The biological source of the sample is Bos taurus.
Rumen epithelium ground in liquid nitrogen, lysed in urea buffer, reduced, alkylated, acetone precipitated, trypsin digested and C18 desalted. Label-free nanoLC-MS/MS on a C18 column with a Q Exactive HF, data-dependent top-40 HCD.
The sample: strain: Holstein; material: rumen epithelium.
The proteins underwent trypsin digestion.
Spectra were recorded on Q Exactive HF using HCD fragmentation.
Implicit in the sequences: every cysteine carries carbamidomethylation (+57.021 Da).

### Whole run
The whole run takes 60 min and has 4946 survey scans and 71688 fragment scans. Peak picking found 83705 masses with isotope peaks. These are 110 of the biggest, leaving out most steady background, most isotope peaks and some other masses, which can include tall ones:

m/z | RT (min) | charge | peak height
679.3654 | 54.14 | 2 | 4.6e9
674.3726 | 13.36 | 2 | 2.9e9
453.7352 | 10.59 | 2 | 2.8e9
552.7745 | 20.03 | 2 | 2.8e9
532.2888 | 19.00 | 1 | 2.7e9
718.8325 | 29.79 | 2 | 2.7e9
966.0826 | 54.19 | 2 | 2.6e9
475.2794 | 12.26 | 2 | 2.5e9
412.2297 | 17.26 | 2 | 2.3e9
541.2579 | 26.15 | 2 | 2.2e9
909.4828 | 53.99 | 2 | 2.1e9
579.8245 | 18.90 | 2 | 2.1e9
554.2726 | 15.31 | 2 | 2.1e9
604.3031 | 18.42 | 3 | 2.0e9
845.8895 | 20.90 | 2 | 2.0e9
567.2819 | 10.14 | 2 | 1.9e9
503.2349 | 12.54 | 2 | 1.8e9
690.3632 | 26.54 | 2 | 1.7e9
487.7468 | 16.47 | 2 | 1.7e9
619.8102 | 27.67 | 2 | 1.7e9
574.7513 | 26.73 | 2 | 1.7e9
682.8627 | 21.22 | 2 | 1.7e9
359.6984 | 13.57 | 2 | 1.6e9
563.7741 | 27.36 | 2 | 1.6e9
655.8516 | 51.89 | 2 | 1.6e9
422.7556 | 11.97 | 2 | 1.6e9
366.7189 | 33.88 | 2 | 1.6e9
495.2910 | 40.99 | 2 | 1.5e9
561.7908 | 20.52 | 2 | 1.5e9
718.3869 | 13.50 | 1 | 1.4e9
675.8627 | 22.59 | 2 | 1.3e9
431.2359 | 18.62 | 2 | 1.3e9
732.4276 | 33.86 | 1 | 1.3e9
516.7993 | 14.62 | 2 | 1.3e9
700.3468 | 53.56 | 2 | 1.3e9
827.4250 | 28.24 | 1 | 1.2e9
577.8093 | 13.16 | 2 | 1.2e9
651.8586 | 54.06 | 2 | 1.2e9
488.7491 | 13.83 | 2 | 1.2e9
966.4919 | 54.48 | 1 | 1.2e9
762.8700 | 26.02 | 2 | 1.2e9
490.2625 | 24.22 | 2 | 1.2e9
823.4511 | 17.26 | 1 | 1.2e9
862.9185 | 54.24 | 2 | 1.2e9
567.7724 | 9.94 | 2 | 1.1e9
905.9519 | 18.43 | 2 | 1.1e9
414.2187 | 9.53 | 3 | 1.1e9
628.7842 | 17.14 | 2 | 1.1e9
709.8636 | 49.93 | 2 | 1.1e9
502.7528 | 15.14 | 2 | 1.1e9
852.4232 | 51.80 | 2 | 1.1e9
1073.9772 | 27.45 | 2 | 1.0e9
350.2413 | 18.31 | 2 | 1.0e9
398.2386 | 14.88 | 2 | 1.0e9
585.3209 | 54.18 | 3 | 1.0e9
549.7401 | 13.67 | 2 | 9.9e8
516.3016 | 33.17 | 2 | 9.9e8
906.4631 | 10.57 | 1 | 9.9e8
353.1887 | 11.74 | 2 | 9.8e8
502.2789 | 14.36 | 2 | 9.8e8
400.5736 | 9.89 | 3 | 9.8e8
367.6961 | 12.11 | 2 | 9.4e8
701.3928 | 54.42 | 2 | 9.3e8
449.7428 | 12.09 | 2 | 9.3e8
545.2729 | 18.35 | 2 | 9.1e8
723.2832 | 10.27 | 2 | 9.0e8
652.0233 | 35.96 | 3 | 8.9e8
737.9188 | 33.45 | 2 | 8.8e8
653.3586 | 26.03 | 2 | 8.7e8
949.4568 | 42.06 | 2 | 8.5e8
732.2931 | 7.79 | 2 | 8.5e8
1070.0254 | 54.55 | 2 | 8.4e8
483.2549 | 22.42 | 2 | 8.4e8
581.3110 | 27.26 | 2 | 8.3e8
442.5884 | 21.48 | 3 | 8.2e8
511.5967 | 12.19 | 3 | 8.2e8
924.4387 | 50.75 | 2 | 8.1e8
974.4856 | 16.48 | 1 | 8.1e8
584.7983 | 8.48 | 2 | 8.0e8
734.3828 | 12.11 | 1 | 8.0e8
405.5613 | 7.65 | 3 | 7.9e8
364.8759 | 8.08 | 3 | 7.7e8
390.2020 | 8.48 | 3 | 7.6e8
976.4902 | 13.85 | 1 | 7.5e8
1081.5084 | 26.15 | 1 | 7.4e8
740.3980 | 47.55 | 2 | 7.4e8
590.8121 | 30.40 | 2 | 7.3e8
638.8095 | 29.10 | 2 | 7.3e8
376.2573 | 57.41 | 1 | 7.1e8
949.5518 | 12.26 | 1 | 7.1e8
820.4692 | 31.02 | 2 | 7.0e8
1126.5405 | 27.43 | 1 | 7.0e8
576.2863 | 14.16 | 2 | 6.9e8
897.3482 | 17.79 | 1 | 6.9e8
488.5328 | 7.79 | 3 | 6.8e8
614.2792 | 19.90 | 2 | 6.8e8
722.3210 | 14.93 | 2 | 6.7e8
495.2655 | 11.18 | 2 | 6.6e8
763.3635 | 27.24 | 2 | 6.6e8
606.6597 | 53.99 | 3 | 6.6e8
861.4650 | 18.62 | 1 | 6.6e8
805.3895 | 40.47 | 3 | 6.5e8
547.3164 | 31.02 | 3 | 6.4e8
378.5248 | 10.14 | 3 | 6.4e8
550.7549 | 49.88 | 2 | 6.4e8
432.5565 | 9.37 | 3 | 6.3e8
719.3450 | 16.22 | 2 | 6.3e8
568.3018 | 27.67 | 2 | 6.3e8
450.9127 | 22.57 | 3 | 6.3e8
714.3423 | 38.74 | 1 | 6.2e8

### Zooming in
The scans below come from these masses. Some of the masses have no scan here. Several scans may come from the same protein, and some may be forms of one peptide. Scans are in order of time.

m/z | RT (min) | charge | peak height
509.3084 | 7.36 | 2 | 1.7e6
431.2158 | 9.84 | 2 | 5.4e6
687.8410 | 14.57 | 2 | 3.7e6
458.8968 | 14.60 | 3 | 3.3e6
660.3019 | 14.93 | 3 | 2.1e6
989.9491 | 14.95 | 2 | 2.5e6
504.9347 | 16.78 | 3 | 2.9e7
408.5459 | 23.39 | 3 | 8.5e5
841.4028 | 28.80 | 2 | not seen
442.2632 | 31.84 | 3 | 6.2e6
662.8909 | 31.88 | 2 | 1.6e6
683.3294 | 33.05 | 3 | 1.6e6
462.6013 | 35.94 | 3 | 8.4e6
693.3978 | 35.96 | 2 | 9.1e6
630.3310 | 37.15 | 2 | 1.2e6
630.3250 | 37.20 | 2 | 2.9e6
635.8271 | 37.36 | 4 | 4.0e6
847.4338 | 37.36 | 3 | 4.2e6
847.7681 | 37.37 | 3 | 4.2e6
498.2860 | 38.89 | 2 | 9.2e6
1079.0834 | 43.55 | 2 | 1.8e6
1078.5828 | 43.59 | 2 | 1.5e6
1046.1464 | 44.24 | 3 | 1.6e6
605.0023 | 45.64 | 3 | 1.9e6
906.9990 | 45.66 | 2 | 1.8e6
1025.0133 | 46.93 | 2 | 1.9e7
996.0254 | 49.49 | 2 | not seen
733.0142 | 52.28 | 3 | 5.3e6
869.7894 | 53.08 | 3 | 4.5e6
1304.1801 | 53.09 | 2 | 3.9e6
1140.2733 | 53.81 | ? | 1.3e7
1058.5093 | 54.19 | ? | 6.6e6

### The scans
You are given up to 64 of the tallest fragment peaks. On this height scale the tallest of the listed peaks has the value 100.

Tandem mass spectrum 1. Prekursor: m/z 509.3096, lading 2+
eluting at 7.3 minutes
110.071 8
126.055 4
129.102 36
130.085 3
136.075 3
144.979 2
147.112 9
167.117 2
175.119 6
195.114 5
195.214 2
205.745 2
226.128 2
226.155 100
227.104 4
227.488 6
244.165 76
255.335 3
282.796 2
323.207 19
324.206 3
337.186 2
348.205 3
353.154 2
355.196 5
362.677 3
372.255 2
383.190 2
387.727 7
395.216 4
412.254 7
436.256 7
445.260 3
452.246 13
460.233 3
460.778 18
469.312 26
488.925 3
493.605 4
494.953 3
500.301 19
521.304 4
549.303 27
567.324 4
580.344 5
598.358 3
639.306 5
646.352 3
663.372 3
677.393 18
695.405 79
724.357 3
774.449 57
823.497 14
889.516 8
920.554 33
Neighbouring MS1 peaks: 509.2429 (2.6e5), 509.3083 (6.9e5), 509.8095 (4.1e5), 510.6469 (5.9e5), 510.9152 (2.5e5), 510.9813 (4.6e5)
Best match: KGSLYPKPK, 0.95
Identified fragments: 129.102 is y1-H2O, 130.085 is y1-NH3, 136.075 is imm. Y, 147.112 is y1, 226.155 is y2-H2O, 244.165 is y2, 323.207 is int(PKP), 372.255 is y3, 387.727 is b7 2+, 436.256 is b8 2+, 445.260 is y8 2+, 469.312 is y4, 500.301 is p-H2O 2+, 521.304 is a5, 549.303 is b5, 646.352 is b6, 774.449 is b7, 889.516 is y8

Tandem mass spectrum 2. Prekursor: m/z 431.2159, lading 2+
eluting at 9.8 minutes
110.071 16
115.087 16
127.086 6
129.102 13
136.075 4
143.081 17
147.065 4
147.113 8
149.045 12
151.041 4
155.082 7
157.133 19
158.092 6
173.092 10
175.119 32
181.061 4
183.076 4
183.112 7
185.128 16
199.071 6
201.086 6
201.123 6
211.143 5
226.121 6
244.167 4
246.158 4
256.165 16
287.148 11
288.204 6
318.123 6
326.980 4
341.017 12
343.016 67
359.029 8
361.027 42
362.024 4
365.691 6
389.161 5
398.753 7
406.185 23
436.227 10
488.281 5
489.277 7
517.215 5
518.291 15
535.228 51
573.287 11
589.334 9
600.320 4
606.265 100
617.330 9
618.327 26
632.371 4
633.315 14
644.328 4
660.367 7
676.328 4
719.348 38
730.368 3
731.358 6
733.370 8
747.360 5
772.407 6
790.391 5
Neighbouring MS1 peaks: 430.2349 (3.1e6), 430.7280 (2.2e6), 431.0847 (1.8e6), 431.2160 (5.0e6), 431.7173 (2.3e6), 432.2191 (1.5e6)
Best match: AALAEACR, 0.99
Identified fragments: 115.087 is a2, 143.081 is b2, 158.092 is y1-NH3, 175.119 is y1, 256.165 is b3, 318.123 is y2-NH3, 389.161 is y3-NH3, 406.185 is y3, 517.215 is y4-H2O, 535.228 is y4, 606.265 is y5, 719.348 is y6, 790.391 is y7

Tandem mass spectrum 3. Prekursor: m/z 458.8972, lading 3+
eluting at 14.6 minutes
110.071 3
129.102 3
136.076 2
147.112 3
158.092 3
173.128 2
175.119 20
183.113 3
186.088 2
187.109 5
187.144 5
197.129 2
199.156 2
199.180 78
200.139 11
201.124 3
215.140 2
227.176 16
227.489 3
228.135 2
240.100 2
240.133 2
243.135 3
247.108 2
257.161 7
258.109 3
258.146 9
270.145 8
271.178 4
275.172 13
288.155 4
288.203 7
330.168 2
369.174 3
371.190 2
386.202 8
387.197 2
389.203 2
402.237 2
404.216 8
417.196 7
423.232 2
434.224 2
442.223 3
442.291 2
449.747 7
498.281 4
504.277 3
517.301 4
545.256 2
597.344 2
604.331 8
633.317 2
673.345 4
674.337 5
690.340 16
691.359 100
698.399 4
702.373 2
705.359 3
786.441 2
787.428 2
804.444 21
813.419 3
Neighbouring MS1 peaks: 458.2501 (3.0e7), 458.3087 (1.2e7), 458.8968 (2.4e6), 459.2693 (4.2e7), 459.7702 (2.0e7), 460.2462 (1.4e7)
Best match: ANDVNYTVHSVR, 0.90
Identified fragments: 110.071 is imm. H, 136.076 is imm. Y, 158.092 is a2, 175.119 is y1, 186.088 is b2, 257.161 is y2-NH3, 498.281 is y4, 597.344 is y5, 698.399 is y6

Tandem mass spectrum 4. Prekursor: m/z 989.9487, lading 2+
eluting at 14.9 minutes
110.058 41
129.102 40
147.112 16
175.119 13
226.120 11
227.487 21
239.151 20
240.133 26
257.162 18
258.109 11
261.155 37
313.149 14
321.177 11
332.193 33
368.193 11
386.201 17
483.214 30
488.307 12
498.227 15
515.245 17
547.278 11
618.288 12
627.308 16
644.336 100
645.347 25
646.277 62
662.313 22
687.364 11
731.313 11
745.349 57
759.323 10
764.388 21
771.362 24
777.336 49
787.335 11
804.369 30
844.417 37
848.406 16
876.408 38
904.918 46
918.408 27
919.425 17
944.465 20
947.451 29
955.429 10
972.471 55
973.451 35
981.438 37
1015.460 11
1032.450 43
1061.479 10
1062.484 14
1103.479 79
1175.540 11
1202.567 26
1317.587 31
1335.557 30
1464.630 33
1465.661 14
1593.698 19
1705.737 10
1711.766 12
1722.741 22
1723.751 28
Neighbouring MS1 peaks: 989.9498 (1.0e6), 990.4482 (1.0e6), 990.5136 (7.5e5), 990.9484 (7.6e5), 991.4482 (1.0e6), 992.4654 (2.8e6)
Best match: KQEEFDVANNCPSQANK, 0.99
Identified fragments: 129.102 is y1-H2O, 147.112 is y1, 239.151 is b2-H2O, 240.133 is b2-NH3, 257.162 is b2, 258.109 is int(QE), 261.155 is y2, 313.149 is int(PSQ), 332.193 is y3, 368.193 is b3-H2O, 386.201 is b3, 498.227 is b4-NH3, 515.245 is b4, 547.278 is y5, 627.308 is y6-NH3, 644.336 is y6, 662.313 is b5, 759.323 is b6-H2O, 777.336 is b6, 787.335 is y7-NH3, 804.369 is y7, 876.408 is b7, 918.408 is y8, 947.451 is b8, 981.438 is p-NH3 2+, 1032.450 is y9, 1061.479 is b9, 1103.479 is y10, 1175.540 is b10, 1202.567 is y11, 1317.587 is y12, 1335.557 is b11, 1464.630 is y13, 1593.698 is y14, 1705.737 is y15-NH3, 1722.741 is y15, 1723.751 is y15 isotope

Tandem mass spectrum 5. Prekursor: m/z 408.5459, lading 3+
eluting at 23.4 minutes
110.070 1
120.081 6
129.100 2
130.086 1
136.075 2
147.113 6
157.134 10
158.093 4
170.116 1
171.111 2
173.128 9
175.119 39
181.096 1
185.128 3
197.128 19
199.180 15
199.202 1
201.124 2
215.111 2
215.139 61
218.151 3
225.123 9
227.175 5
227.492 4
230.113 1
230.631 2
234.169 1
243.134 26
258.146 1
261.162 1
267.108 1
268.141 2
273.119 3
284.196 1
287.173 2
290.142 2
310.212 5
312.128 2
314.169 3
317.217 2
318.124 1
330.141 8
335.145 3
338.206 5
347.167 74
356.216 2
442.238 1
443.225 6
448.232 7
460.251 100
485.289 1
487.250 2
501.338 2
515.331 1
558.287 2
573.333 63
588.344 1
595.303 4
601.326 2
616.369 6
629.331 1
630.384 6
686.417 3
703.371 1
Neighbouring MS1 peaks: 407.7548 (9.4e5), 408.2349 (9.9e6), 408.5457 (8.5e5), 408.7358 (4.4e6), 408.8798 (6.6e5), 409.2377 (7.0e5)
Best match: KETGAAAFLCR, 0.90
Identified fragments: 120.081 is imm. F, 158.093 is y1-NH3, 175.119 is y1, 258.146 is b2, 318.124 is y2-NH3, 335.145 is y2, 448.232 is y3, 487.250 is b5, 558.287 is b6, 595.303 is y4, 601.326 is a7, 629.331 is b7

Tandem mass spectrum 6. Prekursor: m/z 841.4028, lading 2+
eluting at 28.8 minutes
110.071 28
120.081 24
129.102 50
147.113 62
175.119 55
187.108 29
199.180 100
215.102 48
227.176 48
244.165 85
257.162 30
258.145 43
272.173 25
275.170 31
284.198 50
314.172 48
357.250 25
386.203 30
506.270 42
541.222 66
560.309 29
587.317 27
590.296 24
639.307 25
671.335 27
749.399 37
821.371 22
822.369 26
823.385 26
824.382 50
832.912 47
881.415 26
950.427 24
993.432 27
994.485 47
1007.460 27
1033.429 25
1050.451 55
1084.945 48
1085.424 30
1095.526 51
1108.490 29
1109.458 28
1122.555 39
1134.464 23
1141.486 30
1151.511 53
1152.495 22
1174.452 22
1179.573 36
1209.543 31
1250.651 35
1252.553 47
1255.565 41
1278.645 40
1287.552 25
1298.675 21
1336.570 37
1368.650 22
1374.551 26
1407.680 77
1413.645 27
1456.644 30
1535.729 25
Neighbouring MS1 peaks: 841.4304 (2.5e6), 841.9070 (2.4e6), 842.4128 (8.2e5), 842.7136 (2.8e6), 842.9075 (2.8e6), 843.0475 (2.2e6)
Best match: DVVICPDASLEDAKK and a sodium ion in place of a proton (+21.982 Da), position not fixed by the fragments, 0.40
Identified fragments: 129.102 is y1-H2O, 147.113 is y1, 187.108 is a2, 215.102 is b2, 314.172 is b3, 1095.526 is y10, 1255.565 is y11, 1336.570 is b12, 1368.650 is y12

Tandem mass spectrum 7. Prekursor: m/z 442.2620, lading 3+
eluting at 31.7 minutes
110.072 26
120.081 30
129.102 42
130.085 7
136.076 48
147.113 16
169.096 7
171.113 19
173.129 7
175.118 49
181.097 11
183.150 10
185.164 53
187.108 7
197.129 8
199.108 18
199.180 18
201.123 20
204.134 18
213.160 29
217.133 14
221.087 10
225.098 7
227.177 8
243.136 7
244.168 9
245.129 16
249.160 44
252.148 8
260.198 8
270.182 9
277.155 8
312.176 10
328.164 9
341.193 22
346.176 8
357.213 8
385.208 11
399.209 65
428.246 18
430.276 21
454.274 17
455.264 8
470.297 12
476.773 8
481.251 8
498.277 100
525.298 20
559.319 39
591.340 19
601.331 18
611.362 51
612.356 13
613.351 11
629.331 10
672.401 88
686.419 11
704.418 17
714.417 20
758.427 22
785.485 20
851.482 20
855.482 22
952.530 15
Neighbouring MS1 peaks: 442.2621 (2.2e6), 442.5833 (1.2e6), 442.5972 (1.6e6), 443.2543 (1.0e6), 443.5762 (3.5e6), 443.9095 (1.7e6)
Best match: LKDLPFIVSHR, 0.99
Identified fragments: 110.072 is imm. H, 120.081 is imm. F, 175.118 is y1, 312.176 is y2, 357.213 is b3, 399.209 is y3, 428.246 is y7 2+, 470.297 is b4, 481.251 is y4-NH3, 498.277 is y4, 611.362 is y5, 686.419 is a6, 714.417 is b6, 758.427 is y6, 855.482 is y7
Likely interfering peptide: IYPTFLHLHGK [z=3] - 147.113 is y1, 204.134 is y2, 277.155 is b2, 341.193 is y3, 454.274 is y4, 704.418 is y6, 851.482 is y7, 952.530 is y8

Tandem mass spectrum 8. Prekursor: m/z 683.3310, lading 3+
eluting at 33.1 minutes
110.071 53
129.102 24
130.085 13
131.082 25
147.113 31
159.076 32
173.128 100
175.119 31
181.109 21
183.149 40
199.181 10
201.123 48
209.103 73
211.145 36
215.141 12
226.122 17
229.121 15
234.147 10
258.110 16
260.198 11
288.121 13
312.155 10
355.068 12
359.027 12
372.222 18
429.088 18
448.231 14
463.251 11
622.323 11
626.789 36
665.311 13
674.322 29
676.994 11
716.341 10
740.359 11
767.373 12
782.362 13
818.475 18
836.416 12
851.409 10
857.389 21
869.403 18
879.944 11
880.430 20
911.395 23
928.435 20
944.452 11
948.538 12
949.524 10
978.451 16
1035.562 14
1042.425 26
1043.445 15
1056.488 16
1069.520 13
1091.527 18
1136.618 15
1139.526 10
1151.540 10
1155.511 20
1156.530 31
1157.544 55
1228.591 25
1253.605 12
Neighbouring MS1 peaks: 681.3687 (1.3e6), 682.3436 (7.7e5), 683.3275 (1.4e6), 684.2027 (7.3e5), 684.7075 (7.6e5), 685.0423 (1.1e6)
Best match: KVGTEICNGGPAPRSSTCR isolated at M+1, 0.25; or GPAAGPSLPFLGASGCPEAYK isolated at M+1, 0.15
Another sequence also explains some of the peaks.
Identified fragments, taking the likeliest candidate: 175.119 is y1, 211.145 is b2-NH3, 676.994 is p-H2O 3+, 928.435 is b18-NH3 2+

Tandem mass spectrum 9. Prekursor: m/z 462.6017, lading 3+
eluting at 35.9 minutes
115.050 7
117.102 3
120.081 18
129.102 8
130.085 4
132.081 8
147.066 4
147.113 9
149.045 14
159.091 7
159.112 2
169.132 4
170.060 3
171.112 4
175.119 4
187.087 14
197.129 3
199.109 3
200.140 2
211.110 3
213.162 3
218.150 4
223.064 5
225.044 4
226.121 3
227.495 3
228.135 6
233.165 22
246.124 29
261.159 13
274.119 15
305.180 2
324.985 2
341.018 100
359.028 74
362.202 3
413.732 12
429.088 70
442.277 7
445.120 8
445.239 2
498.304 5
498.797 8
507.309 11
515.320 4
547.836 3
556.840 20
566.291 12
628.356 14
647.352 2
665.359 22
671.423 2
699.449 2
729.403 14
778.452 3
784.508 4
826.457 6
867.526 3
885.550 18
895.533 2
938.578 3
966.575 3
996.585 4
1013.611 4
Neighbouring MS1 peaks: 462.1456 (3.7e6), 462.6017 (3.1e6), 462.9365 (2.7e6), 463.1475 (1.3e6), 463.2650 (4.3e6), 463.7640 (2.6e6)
Best match: SWVQTLRPLSAK, 0.99
Identified fragments: 129.102 is y1-H2O, 130.085 is y1-NH3, 147.113 is y1, 159.091 is imm. W, 200.140 is y2-H2O, 218.150 is y2, 246.124 is a2, 274.119 is b2, 305.180 is y3, 498.304 is y9-H2O 2+, 498.797 is y9-NH3 2+, 507.309 is y9 2+, 515.320 is y5, 547.836 is y10-H2O 2+, 556.840 is y10 2+, 671.423 is y6, 784.508 is y7, 885.550 is y8, 996.585 is y9-NH3, 1013.611 is y9
Likely interfering peptide: FLVGFTNK [z=2] - 261.159 is b2, 362.202 is y3, 566.291 is y5, 665.359 is y6, 778.452 is y7

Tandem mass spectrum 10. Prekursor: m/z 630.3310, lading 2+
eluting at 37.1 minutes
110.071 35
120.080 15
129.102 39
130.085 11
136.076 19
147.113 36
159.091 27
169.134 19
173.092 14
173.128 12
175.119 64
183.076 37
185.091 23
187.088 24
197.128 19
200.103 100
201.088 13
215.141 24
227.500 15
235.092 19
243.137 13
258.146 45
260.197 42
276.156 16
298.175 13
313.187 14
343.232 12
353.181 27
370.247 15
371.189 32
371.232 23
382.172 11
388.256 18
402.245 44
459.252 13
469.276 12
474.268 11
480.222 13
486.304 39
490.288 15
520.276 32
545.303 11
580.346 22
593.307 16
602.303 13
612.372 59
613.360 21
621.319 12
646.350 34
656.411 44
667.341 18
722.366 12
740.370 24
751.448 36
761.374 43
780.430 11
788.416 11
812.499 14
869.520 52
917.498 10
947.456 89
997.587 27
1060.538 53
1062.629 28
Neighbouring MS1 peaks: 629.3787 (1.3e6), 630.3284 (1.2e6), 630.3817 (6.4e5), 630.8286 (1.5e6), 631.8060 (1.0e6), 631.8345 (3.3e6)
Best match: EAAAHLFPFEK, 0.90
Identified fragments: 110.071 is imm. H, 120.080 is imm. F, 129.102 is y1-H2O, 130.085 is y1-NH3, 147.113 is y1, 173.092 is a2, 183.076 is b2-H2O, 201.088 is b2, 258.146 is y2-H2O, 276.156 is y2, 459.252 is y7 2+, 480.222 is b5, 520.276 is y4, 593.307 is b6, 621.319 is p-H2O 2+, 667.341 is y5, 722.366 is b7-H2O, 740.370 is b7, 780.430 is y6, 917.498 is y7

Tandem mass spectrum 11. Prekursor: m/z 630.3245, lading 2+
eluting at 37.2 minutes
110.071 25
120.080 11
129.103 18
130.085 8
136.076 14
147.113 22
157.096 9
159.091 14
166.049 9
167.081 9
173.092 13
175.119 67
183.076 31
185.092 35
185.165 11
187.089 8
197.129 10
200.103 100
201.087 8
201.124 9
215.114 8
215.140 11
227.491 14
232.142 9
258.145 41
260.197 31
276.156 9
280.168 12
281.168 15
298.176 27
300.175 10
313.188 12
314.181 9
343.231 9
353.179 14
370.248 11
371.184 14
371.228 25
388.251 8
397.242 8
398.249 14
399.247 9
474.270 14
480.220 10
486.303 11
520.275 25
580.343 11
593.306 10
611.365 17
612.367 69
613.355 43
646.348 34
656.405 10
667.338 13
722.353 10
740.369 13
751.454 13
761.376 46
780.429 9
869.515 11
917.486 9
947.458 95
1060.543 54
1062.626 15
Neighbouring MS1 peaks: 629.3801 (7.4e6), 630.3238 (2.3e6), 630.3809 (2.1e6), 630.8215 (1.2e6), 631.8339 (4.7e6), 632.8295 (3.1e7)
Same precursor as scan 10 and at about the same time. The peaks in common include scan 10's b6, b7, y1, y2, y4, y5, y6 and y7.
Best match: EAAAHLFPFEK, 0.98
Identified fragments: 110.071 is imm. H, 120.080 is imm. F, 129.103 is y1-H2O, 130.085 is y1-NH3, 147.113 is y1, 173.092 is a2, 183.076 is b2-H2O, 201.087 is b2, 258.145 is y2-H2O, 276.156 is y2, 480.220 is b5, 520.275 is y4, 593.306 is b6, 667.338 is y5, 722.353 is b7-H2O, 740.369 is b7, 780.429 is y6, 917.486 is y7
Likely interfering peptide: AQIWDTAGLER [z=2] - 175.119 is y1, 200.103 is b2, 313.188 is b3, 474.270 is y4, 646.348 is y6, 761.376 is y7, 947.458 is y8, 1060.543 is y9

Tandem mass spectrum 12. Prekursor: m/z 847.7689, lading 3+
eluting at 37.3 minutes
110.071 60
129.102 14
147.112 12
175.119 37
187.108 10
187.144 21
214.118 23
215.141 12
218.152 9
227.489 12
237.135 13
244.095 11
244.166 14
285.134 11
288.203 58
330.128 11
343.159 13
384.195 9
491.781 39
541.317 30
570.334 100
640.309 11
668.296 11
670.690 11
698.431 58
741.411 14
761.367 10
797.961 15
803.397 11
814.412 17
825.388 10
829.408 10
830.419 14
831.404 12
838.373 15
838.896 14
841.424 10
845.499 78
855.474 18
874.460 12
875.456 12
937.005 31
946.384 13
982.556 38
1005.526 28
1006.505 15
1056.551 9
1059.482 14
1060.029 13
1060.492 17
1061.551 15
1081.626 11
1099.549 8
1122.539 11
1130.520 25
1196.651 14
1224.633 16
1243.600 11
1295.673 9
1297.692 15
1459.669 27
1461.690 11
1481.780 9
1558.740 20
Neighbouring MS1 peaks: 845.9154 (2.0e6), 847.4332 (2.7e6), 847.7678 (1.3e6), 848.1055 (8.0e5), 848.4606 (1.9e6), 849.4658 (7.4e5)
Best match: VNESTHYDLALTDVHFKPGQIR isolated at M+1, 0.99
Identified fragments: 110.071 is imm. H, 175.119 is y1, 187.144 is int(LT-CO), 214.118 is b2, 215.141 is int(LT), 237.135 is int(VH), 244.095 is int(NE), 285.134 is int(HF), 288.203 is y2, 343.159 is b3, 491.781 is y8 2+, 541.317 is y9 2+, 570.334 is y5, 640.309 is a6, 668.296 is b6, 698.431 is y6, 741.411 is y13 2+, 797.961 is y14 2+, 814.412 is y21 3+, 841.424 is p-H2O 3+, 845.499 is y7, 855.474 is y15 2+, 937.005 is y16 2+, 946.384 is b8, 982.556 is y8, 1005.526 is y17 2+, 1059.482 is b9, 1060.492 is b9 isotope, 1081.626 is y9, 1130.520 is b10, 1196.651 is y10, 1243.600 is b11, 1297.692 is y11, 1459.669 is b13, 1558.740 is b14

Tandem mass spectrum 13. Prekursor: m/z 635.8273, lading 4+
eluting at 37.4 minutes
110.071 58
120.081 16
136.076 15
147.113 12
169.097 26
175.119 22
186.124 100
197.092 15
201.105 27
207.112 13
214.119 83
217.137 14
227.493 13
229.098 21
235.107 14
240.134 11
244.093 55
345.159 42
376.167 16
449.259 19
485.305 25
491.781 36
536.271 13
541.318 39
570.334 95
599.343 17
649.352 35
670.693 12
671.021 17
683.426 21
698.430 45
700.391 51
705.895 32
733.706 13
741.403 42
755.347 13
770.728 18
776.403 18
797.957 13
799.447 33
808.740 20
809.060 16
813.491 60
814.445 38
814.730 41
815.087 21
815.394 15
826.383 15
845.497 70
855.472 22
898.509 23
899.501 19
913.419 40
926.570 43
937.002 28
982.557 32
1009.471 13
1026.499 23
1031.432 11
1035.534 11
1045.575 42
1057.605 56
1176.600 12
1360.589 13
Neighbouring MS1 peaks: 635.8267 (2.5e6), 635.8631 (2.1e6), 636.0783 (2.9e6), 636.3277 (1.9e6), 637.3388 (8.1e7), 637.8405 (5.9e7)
Best match: VNESTHYDLALTDVHFKPGQIR, 0.99
Identified fragments: 110.071 is imm. H, 120.081 is imm. F, 136.076 is imm. Y, 175.119 is y1, 186.124 is a2, 197.092 is b2-NH3, 214.119 is b2, 244.093 is int(NE), 491.781 is y8 2+, 541.318 is y9 2+, 570.334 is y5, 649.352 is y11 2+, 670.693 is y17 3+, 698.430 is y6, 705.895 is y12 2+, 776.403 is y20 3+, 797.957 is y14 2+, 845.497 is y7, 855.472 is y15 2+, 913.419 is b16-NH3 2+, 937.002 is y16 2+, 982.557 is y8
Likely interfering peptide: NVMILTNPVAAK [z=2] - 147.113 is y1, 345.159 is b3, 485.305 is y5, 926.570 is y9, 1057.605 is y10

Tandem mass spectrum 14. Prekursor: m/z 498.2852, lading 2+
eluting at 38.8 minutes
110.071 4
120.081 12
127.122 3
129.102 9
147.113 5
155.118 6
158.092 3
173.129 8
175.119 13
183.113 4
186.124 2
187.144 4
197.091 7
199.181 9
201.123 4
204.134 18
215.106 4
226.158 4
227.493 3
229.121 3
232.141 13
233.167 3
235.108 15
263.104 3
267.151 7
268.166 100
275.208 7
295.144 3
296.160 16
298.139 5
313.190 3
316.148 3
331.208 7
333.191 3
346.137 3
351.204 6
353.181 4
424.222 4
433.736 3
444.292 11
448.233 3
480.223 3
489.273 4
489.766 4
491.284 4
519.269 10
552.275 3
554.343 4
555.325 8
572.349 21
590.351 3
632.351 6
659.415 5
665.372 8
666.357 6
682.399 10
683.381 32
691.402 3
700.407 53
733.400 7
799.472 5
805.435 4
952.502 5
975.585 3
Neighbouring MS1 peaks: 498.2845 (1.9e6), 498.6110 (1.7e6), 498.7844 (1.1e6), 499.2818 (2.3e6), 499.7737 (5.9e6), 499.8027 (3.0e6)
Best match: KFFELVGR, 0.95
Identified fragments: 120.081 is imm. F, 158.092 is y1-NH3, 175.119 is y1, 232.141 is y2, 331.208 is y3, 333.191 is b5 2+, 444.292 is y4, 552.275 is b4, 555.325 is y5-H2O, 665.372 is b5

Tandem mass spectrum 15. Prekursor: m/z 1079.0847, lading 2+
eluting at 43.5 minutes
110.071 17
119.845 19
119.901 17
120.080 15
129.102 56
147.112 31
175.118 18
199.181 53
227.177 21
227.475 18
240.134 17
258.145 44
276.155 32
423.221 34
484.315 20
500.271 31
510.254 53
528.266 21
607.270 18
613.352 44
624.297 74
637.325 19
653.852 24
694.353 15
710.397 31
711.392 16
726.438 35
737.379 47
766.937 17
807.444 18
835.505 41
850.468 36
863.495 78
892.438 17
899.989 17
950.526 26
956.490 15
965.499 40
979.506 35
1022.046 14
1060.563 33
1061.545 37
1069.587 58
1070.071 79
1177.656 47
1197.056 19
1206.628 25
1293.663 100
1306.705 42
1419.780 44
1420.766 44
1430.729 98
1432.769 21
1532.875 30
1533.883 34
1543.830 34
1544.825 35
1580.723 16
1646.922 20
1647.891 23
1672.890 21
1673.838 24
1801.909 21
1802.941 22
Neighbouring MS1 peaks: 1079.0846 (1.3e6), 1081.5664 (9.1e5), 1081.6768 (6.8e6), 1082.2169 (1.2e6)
Best match: LIKEELHSQVELLNSFEK isolated at M+1, 0.99
Identified fragments: 110.071 is imm. H, 120.080 is imm. F, 129.102 is y1-H2O, 147.112 is y1, 199.181 is a2, 227.177 is b2, 258.145 is y2-H2O, 276.155 is y2, 423.221 is y3, 484.315 is b4, 500.271 is int(IKEE), 510.254 is y4, 607.270 is y5-NH3, 613.352 is b5, 624.297 is y5, 653.852 is b11 2+, 710.397 is b12 2+, 726.438 is b6, 737.379 is y6, 766.937 is b13 2+, 835.505 is a7, 850.468 is y7, 863.495 is b7, 892.438 is y15-H2O 2+, 950.526 is b8, 956.490 is y16-H2O 2+, 965.499 is y16 2+, 979.506 is y8, 1022.046 is y17 2+, 1060.563 is b9-H2O, 1061.545 is b9-NH3, 1069.587 is p-H2O 2+, 1070.071 is p-NH3 2+, 1177.656 is b10, 1206.628 is y10, 1293.663 is y11, 1306.705 is b11, 1419.780 is b12, 1430.729 is y12, 1532.875 is b13, 1533.883 is b13 isotope, 1543.830 is y13, 1544.825 is y13 isotope, 1646.922 is b14, 1801.909 is y15

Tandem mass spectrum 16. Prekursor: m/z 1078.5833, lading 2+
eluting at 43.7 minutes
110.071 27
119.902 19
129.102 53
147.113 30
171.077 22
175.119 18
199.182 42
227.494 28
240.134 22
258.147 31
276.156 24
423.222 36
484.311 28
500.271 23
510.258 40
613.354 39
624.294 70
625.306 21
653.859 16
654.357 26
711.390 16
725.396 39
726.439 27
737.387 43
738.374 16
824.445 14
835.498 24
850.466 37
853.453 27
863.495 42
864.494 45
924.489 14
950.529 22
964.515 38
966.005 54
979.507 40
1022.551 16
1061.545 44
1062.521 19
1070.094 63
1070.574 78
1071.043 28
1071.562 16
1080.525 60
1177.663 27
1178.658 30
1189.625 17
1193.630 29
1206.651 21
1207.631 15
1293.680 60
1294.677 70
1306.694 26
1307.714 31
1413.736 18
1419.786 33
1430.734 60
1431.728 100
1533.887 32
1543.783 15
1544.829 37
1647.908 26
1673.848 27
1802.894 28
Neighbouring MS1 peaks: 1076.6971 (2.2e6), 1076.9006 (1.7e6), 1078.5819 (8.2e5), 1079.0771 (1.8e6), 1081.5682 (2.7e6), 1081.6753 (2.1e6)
Best match: LIKEELHSQVELLNSFEK, 0.99
Identified fragments: 110.071 is imm. H, 129.102 is y1-H2O, 147.113 is y1, 199.182 is a2, 258.147 is y2-H2O, 276.156 is y2, 423.222 is y3, 484.311 is b4, 500.271 is int(IKEE), 510.258 is y4, 613.354 is b5, 624.294 is y5, 653.859 is b11 2+, 654.357 is b11 2+ isotope, 726.439 is b6, 737.387 is y6, 835.498 is a7, 850.466 is y7, 863.495 is b7, 864.494 is b7 isotope, 950.529 is b8, 979.507 is y8, 1061.545 is b9-NH3, 1177.663 is b10, 1178.658 is b10 isotope, 1189.625 is y10-NH3, 1206.651 is y10, 1293.680 is y11, 1294.677 is y11 isotope, 1306.694 is b11, 1419.786 is b12, 1430.734 is y12, 1431.728 is y12 isotope, 1543.783 is y13

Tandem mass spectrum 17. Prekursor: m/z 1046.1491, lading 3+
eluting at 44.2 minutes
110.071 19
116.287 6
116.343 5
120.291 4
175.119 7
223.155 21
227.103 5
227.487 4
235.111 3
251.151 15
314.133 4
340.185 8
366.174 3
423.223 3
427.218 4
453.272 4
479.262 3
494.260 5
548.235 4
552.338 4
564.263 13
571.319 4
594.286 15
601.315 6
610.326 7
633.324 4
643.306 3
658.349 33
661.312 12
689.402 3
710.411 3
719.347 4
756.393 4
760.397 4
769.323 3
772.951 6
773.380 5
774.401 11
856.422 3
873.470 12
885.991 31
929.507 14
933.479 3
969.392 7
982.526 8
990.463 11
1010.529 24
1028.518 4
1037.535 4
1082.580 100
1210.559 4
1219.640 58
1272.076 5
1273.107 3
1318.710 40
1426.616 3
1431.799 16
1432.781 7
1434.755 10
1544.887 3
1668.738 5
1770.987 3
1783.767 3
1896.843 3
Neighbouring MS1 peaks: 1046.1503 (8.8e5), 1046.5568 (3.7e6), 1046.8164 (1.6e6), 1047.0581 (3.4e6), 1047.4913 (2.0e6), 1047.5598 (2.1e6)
Best match: HIDIDPNNAHILDGNATDLQAECDAFEK, 0.99
Identified fragments: 110.071 is imm. H, 223.155 is a2, 251.151 is b2, 366.174 is b3, 423.223 is y3, 479.262 is b4, 494.260 is y4, 564.263 is b10 2+, 594.286 is b5, 769.323 is y6, 969.392 is y8, 990.463 is b9, 1210.559 is y10, 1272.076 is y23 2+, 1426.616 is y12, 1668.738 is y15, 1783.767 is y16, 1896.843 is y17

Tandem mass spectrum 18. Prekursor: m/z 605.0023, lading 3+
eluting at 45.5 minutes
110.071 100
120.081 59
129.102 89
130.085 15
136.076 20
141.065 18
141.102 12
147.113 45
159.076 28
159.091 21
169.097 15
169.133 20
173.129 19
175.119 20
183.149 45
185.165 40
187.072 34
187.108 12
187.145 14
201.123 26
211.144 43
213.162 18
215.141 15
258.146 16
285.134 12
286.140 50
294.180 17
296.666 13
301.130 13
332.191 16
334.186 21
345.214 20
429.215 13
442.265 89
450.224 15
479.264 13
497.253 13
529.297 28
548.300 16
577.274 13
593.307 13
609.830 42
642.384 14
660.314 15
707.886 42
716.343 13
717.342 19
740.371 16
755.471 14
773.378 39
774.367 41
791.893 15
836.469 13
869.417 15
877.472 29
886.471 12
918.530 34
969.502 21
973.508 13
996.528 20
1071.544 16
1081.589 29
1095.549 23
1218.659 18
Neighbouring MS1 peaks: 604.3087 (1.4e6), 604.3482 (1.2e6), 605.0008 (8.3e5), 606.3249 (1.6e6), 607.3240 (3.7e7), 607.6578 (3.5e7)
Best match: ADVIPVHYYLISPPTK, 0.99
Identified fragments: 110.071 is imm. H, 129.102 is y1-H2O, 130.085 is y1-NH3, 136.076 is imm. Y, 147.113 is y1, 159.076 is a2, 173.129 is int(IS-CO), 183.149 is int(IP-CO), 185.165 is int(VI-CO), 187.072 is b2, 201.123 is int(IS), 211.144 is int(IP), 213.162 is int(VI), 258.146 is a3, 286.140 is b3, 301.130 is int(HY), 334.186 is int(PVH), 345.214 is y3, 442.265 is y4, 497.253 is int(PVHY), 529.297 is y5, 577.274 is int(HYYL), 609.830 is y10 2+, 642.384 is y6, 660.314 is int(PVHYY), 707.886 is y12 2+, 755.471 is y7, 918.530 is y8, 1081.589 is y9, 1218.659 is y10

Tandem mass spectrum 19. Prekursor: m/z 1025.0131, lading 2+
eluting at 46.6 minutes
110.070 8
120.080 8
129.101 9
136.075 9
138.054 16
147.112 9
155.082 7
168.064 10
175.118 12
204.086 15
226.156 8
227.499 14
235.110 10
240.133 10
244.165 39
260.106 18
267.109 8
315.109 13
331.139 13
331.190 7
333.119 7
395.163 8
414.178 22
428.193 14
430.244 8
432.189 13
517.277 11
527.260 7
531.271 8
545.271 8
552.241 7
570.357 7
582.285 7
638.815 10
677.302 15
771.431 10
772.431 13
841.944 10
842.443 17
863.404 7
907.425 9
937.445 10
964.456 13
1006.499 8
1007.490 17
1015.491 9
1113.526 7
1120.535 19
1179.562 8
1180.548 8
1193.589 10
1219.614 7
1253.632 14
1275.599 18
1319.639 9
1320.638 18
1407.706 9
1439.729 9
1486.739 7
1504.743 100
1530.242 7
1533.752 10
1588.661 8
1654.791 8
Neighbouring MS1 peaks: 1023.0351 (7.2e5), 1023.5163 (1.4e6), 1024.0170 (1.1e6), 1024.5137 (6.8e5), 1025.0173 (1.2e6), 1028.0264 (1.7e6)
Best match: VCATLPSTVGVTSVCWSPK, 0.99
Identified fragments: 129.101 is y1-H2O, 147.112 is y1, 226.156 is y2-H2O, 244.165 is y2, 260.106 is b2, 315.109 is int(CAT-H2O), 331.139 is b3, 333.119 is int(CAT), 414.178 is b4-H2O, 432.189 is b4, 517.277 is y4, 527.260 is b5-H2O, 545.271 is b5, 677.302 is y5, 863.404 is y7, 964.456 is y8, 1120.535 is y10, 1219.614 is y11, 1320.638 is y12, 1407.706 is y13, 1486.739 is y14-H2O, 1504.743 is y14

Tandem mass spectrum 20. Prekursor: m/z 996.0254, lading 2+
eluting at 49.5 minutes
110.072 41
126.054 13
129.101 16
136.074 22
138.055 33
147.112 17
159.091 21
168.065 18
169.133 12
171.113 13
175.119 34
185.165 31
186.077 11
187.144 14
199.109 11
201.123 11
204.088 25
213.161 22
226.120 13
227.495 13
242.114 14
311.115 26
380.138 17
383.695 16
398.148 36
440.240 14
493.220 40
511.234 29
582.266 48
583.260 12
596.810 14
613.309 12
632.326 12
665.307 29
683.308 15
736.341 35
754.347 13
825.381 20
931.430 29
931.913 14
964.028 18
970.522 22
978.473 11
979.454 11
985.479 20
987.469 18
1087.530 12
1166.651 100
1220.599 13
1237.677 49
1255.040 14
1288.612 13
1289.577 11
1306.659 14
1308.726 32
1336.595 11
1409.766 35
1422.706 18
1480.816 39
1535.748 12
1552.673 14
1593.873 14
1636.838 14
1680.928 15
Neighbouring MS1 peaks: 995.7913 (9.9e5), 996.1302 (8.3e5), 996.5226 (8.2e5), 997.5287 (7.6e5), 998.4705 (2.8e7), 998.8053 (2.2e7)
Best match: (ac)-MHSLATAAPVPTALAQVDR, 0.99
Identified fragments: 110.072 is imm. H, 175.119 is y1, 201.123 is int(SL), 311.115 is b2, 380.138 is b3-H2O, 398.148 is b3, 493.220 is b4-H2O, 511.234 is b4, 582.266 is b5, 665.307 is b6-H2O, 683.308 is b6, 736.341 is b7-H2O, 754.347 is b7, 825.381 is b8, 970.522 is y9, 1166.651 is y11, 1237.677 is y12, 1308.726 is y13, 1409.766 is y14, 1480.816 is y15, 1593.873 is y16, 1680.928 is y17

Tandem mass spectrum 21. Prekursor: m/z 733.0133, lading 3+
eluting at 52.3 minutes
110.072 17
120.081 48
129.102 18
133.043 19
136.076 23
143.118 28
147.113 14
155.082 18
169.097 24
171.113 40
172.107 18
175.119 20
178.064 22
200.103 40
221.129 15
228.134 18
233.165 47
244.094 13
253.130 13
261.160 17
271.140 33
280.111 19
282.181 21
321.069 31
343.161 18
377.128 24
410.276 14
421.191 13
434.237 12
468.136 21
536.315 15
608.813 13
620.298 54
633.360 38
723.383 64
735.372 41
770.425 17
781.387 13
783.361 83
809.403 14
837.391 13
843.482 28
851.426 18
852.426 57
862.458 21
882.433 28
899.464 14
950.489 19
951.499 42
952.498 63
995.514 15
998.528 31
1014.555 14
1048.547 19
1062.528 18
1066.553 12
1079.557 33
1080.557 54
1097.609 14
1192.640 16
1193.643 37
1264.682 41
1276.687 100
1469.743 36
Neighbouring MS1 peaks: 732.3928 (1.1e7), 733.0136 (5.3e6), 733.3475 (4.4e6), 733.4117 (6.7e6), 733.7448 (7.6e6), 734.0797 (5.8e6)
Best match: LFCCFPGSMVVEHPEFLK, 0.99
Identified fragments: 110.072 is imm. H, 120.081 is imm. F, 129.102 is y1-H2O, 133.043 is imm. C(cam), 147.113 is y1, 233.165 is a2, 261.160 is b2, 421.191 is b3, 468.136 is int(FCC), 536.315 is y4, 633.360 is y5, 735.372 is y13 2+, 770.425 is y6, 882.433 is y7-NH3, 899.464 is y7, 998.528 is y8, 1080.557 is y9-NH3, 1097.609 is y9, 1469.743 is y13
Likely interfering peptide: AVVQDPALKPLALVYGEATSR [z=3] - 171.113 is b2, 175.119 is y1, 434.237 is y4, 620.298 is y6, 783.361 is y7, 995.514 is y9, 1066.553 is y10, 1276.687 is y12

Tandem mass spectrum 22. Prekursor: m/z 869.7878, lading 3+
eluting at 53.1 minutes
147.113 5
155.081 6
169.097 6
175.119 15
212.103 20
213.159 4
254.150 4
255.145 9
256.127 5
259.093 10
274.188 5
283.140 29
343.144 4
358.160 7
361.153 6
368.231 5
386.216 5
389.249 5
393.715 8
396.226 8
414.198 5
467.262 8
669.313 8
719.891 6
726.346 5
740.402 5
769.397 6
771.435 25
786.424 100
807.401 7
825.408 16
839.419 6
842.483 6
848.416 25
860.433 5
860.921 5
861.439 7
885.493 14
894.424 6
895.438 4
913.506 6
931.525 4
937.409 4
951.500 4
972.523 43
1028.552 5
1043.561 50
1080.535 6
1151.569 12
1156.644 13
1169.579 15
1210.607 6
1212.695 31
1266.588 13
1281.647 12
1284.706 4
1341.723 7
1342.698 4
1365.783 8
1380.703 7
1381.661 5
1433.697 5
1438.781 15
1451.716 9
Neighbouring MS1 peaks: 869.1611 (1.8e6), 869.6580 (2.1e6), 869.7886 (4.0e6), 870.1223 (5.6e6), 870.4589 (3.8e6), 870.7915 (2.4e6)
Best match: GPSADGALGVSVSAPGGAIASVPNWTLR, 0.99
Identified fragments: 155.081 is b2, 169.097 is int(AP), 175.119 is y1, 212.103 is int(PN), 256.127 is int(PSA), 283.140 is int(APGG), 389.249 is y3, 393.715 is y6 2+, 396.226 is int(PGGAI), 467.262 is int(PGGAIA), 669.313 is b8, 719.891 is y14 2+, 726.346 is b9, 769.397 is y6-NH3, 786.424 is y6, 807.401 is b10-H2O, 825.408 is b10, 885.493 is y7, 894.424 is b11-H2O, 972.523 is y8, 1043.561 is y9, 1080.535 is b13-H2O, 1151.569 is b14-H2O, 1156.644 is y10, 1169.579 is b14, 1284.706 is y12, 1341.723 is y13, 1433.697 is b18-H2O, 1438.781 is y14, 1451.716 is b18

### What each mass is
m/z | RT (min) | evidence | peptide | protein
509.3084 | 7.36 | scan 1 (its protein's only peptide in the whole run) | KGSLYPKPK | ARID5A (rests on one peptide)
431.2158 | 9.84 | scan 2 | AALAEACR | TPP2
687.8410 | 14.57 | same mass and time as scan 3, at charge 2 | ANDVNYTVHSVR | TPP2
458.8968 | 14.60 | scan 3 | ANDVNYTVHSVR | TPP2
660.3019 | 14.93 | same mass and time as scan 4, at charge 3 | KQEEFDVANNCPSQANK | TPP2
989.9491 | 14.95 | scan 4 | KQEEFDVANNCPSQANK | TPP2
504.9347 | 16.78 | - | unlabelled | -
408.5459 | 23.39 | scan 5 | KETGAAAFLCR | TPP2
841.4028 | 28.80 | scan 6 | DVVICPDASLEDAKK plus a sodium ion in place of a proton (+21.982 Da), site not determined (only a guess) | PARK7, if the peptide is right
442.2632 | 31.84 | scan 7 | LKDLPFIVSHR | TPP2
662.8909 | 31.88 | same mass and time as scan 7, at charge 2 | LKDLPFIVSHR | TPP2
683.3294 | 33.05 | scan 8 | KVGTEICNGGPAPRSSTCR isolated at M+1 (only a guess) | -
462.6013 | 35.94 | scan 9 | SWVQTLRPLSAK | TPP2
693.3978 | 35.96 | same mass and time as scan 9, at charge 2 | SWVQTLRPLSAK | TPP2
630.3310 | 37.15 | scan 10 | EAAAHLFPFEK | XPC
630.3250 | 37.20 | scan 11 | EAAAHLFPFEK | XPC
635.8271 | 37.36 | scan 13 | VNESTHYDLALTDVHFKPGQIR | TPP2
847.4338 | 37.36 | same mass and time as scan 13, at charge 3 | VNESTHYDLALTDVHFKPGQIR | TPP2
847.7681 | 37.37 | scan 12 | VNESTHYDLALTDVHFKPGQIR isolated at M+1 | TPP2
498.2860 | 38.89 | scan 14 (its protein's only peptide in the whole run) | KFFELVGR | HS3ST1 (rests on one peptide)
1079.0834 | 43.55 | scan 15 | LIKEELHSQVELLNSFEK isolated at M+1 | TPP2
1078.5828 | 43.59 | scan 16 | LIKEELHSQVELLNSFEK | TPP2
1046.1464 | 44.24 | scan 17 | HIDIDPNNAHILDGNATDLQAECDAFEK | GNPDA2
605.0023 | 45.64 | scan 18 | ADVIPVHYYLISPPTK | TPP2
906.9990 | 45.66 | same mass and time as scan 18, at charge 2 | ADVIPVHYYLISPPTK | TPP2
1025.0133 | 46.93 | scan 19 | VCATLPSTVGVTSVCWSPK | NUP214
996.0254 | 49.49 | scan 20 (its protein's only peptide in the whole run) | (ac)-MHSLATAAPVPTALAQVDR | CNOT9 (rests on one peptide)
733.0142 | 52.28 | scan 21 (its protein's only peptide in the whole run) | LFCCFPGSMVVEHPEFLK | GSN (rests on one peptide)
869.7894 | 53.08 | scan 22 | GPSADGALGVSVSAPGGAIASVPNWTLR | TPP2
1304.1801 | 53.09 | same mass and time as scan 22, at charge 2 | GPSADGALGVSVSAPGGAIASVPNWTLR | TPP2
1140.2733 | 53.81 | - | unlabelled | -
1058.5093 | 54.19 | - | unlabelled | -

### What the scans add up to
- Scans 2, 3, 4, 5, 7, 9, 12, 13, 15, 16, 18 and 22: 10 peptides of Tripeptidyl-peptidase 2 (TPP2, A5PK39). These scans cover residues 19-29, 144-186, 413-440, 468-479, 639-660, 792-803, 903-913 and 984-999 of its 1249 residues.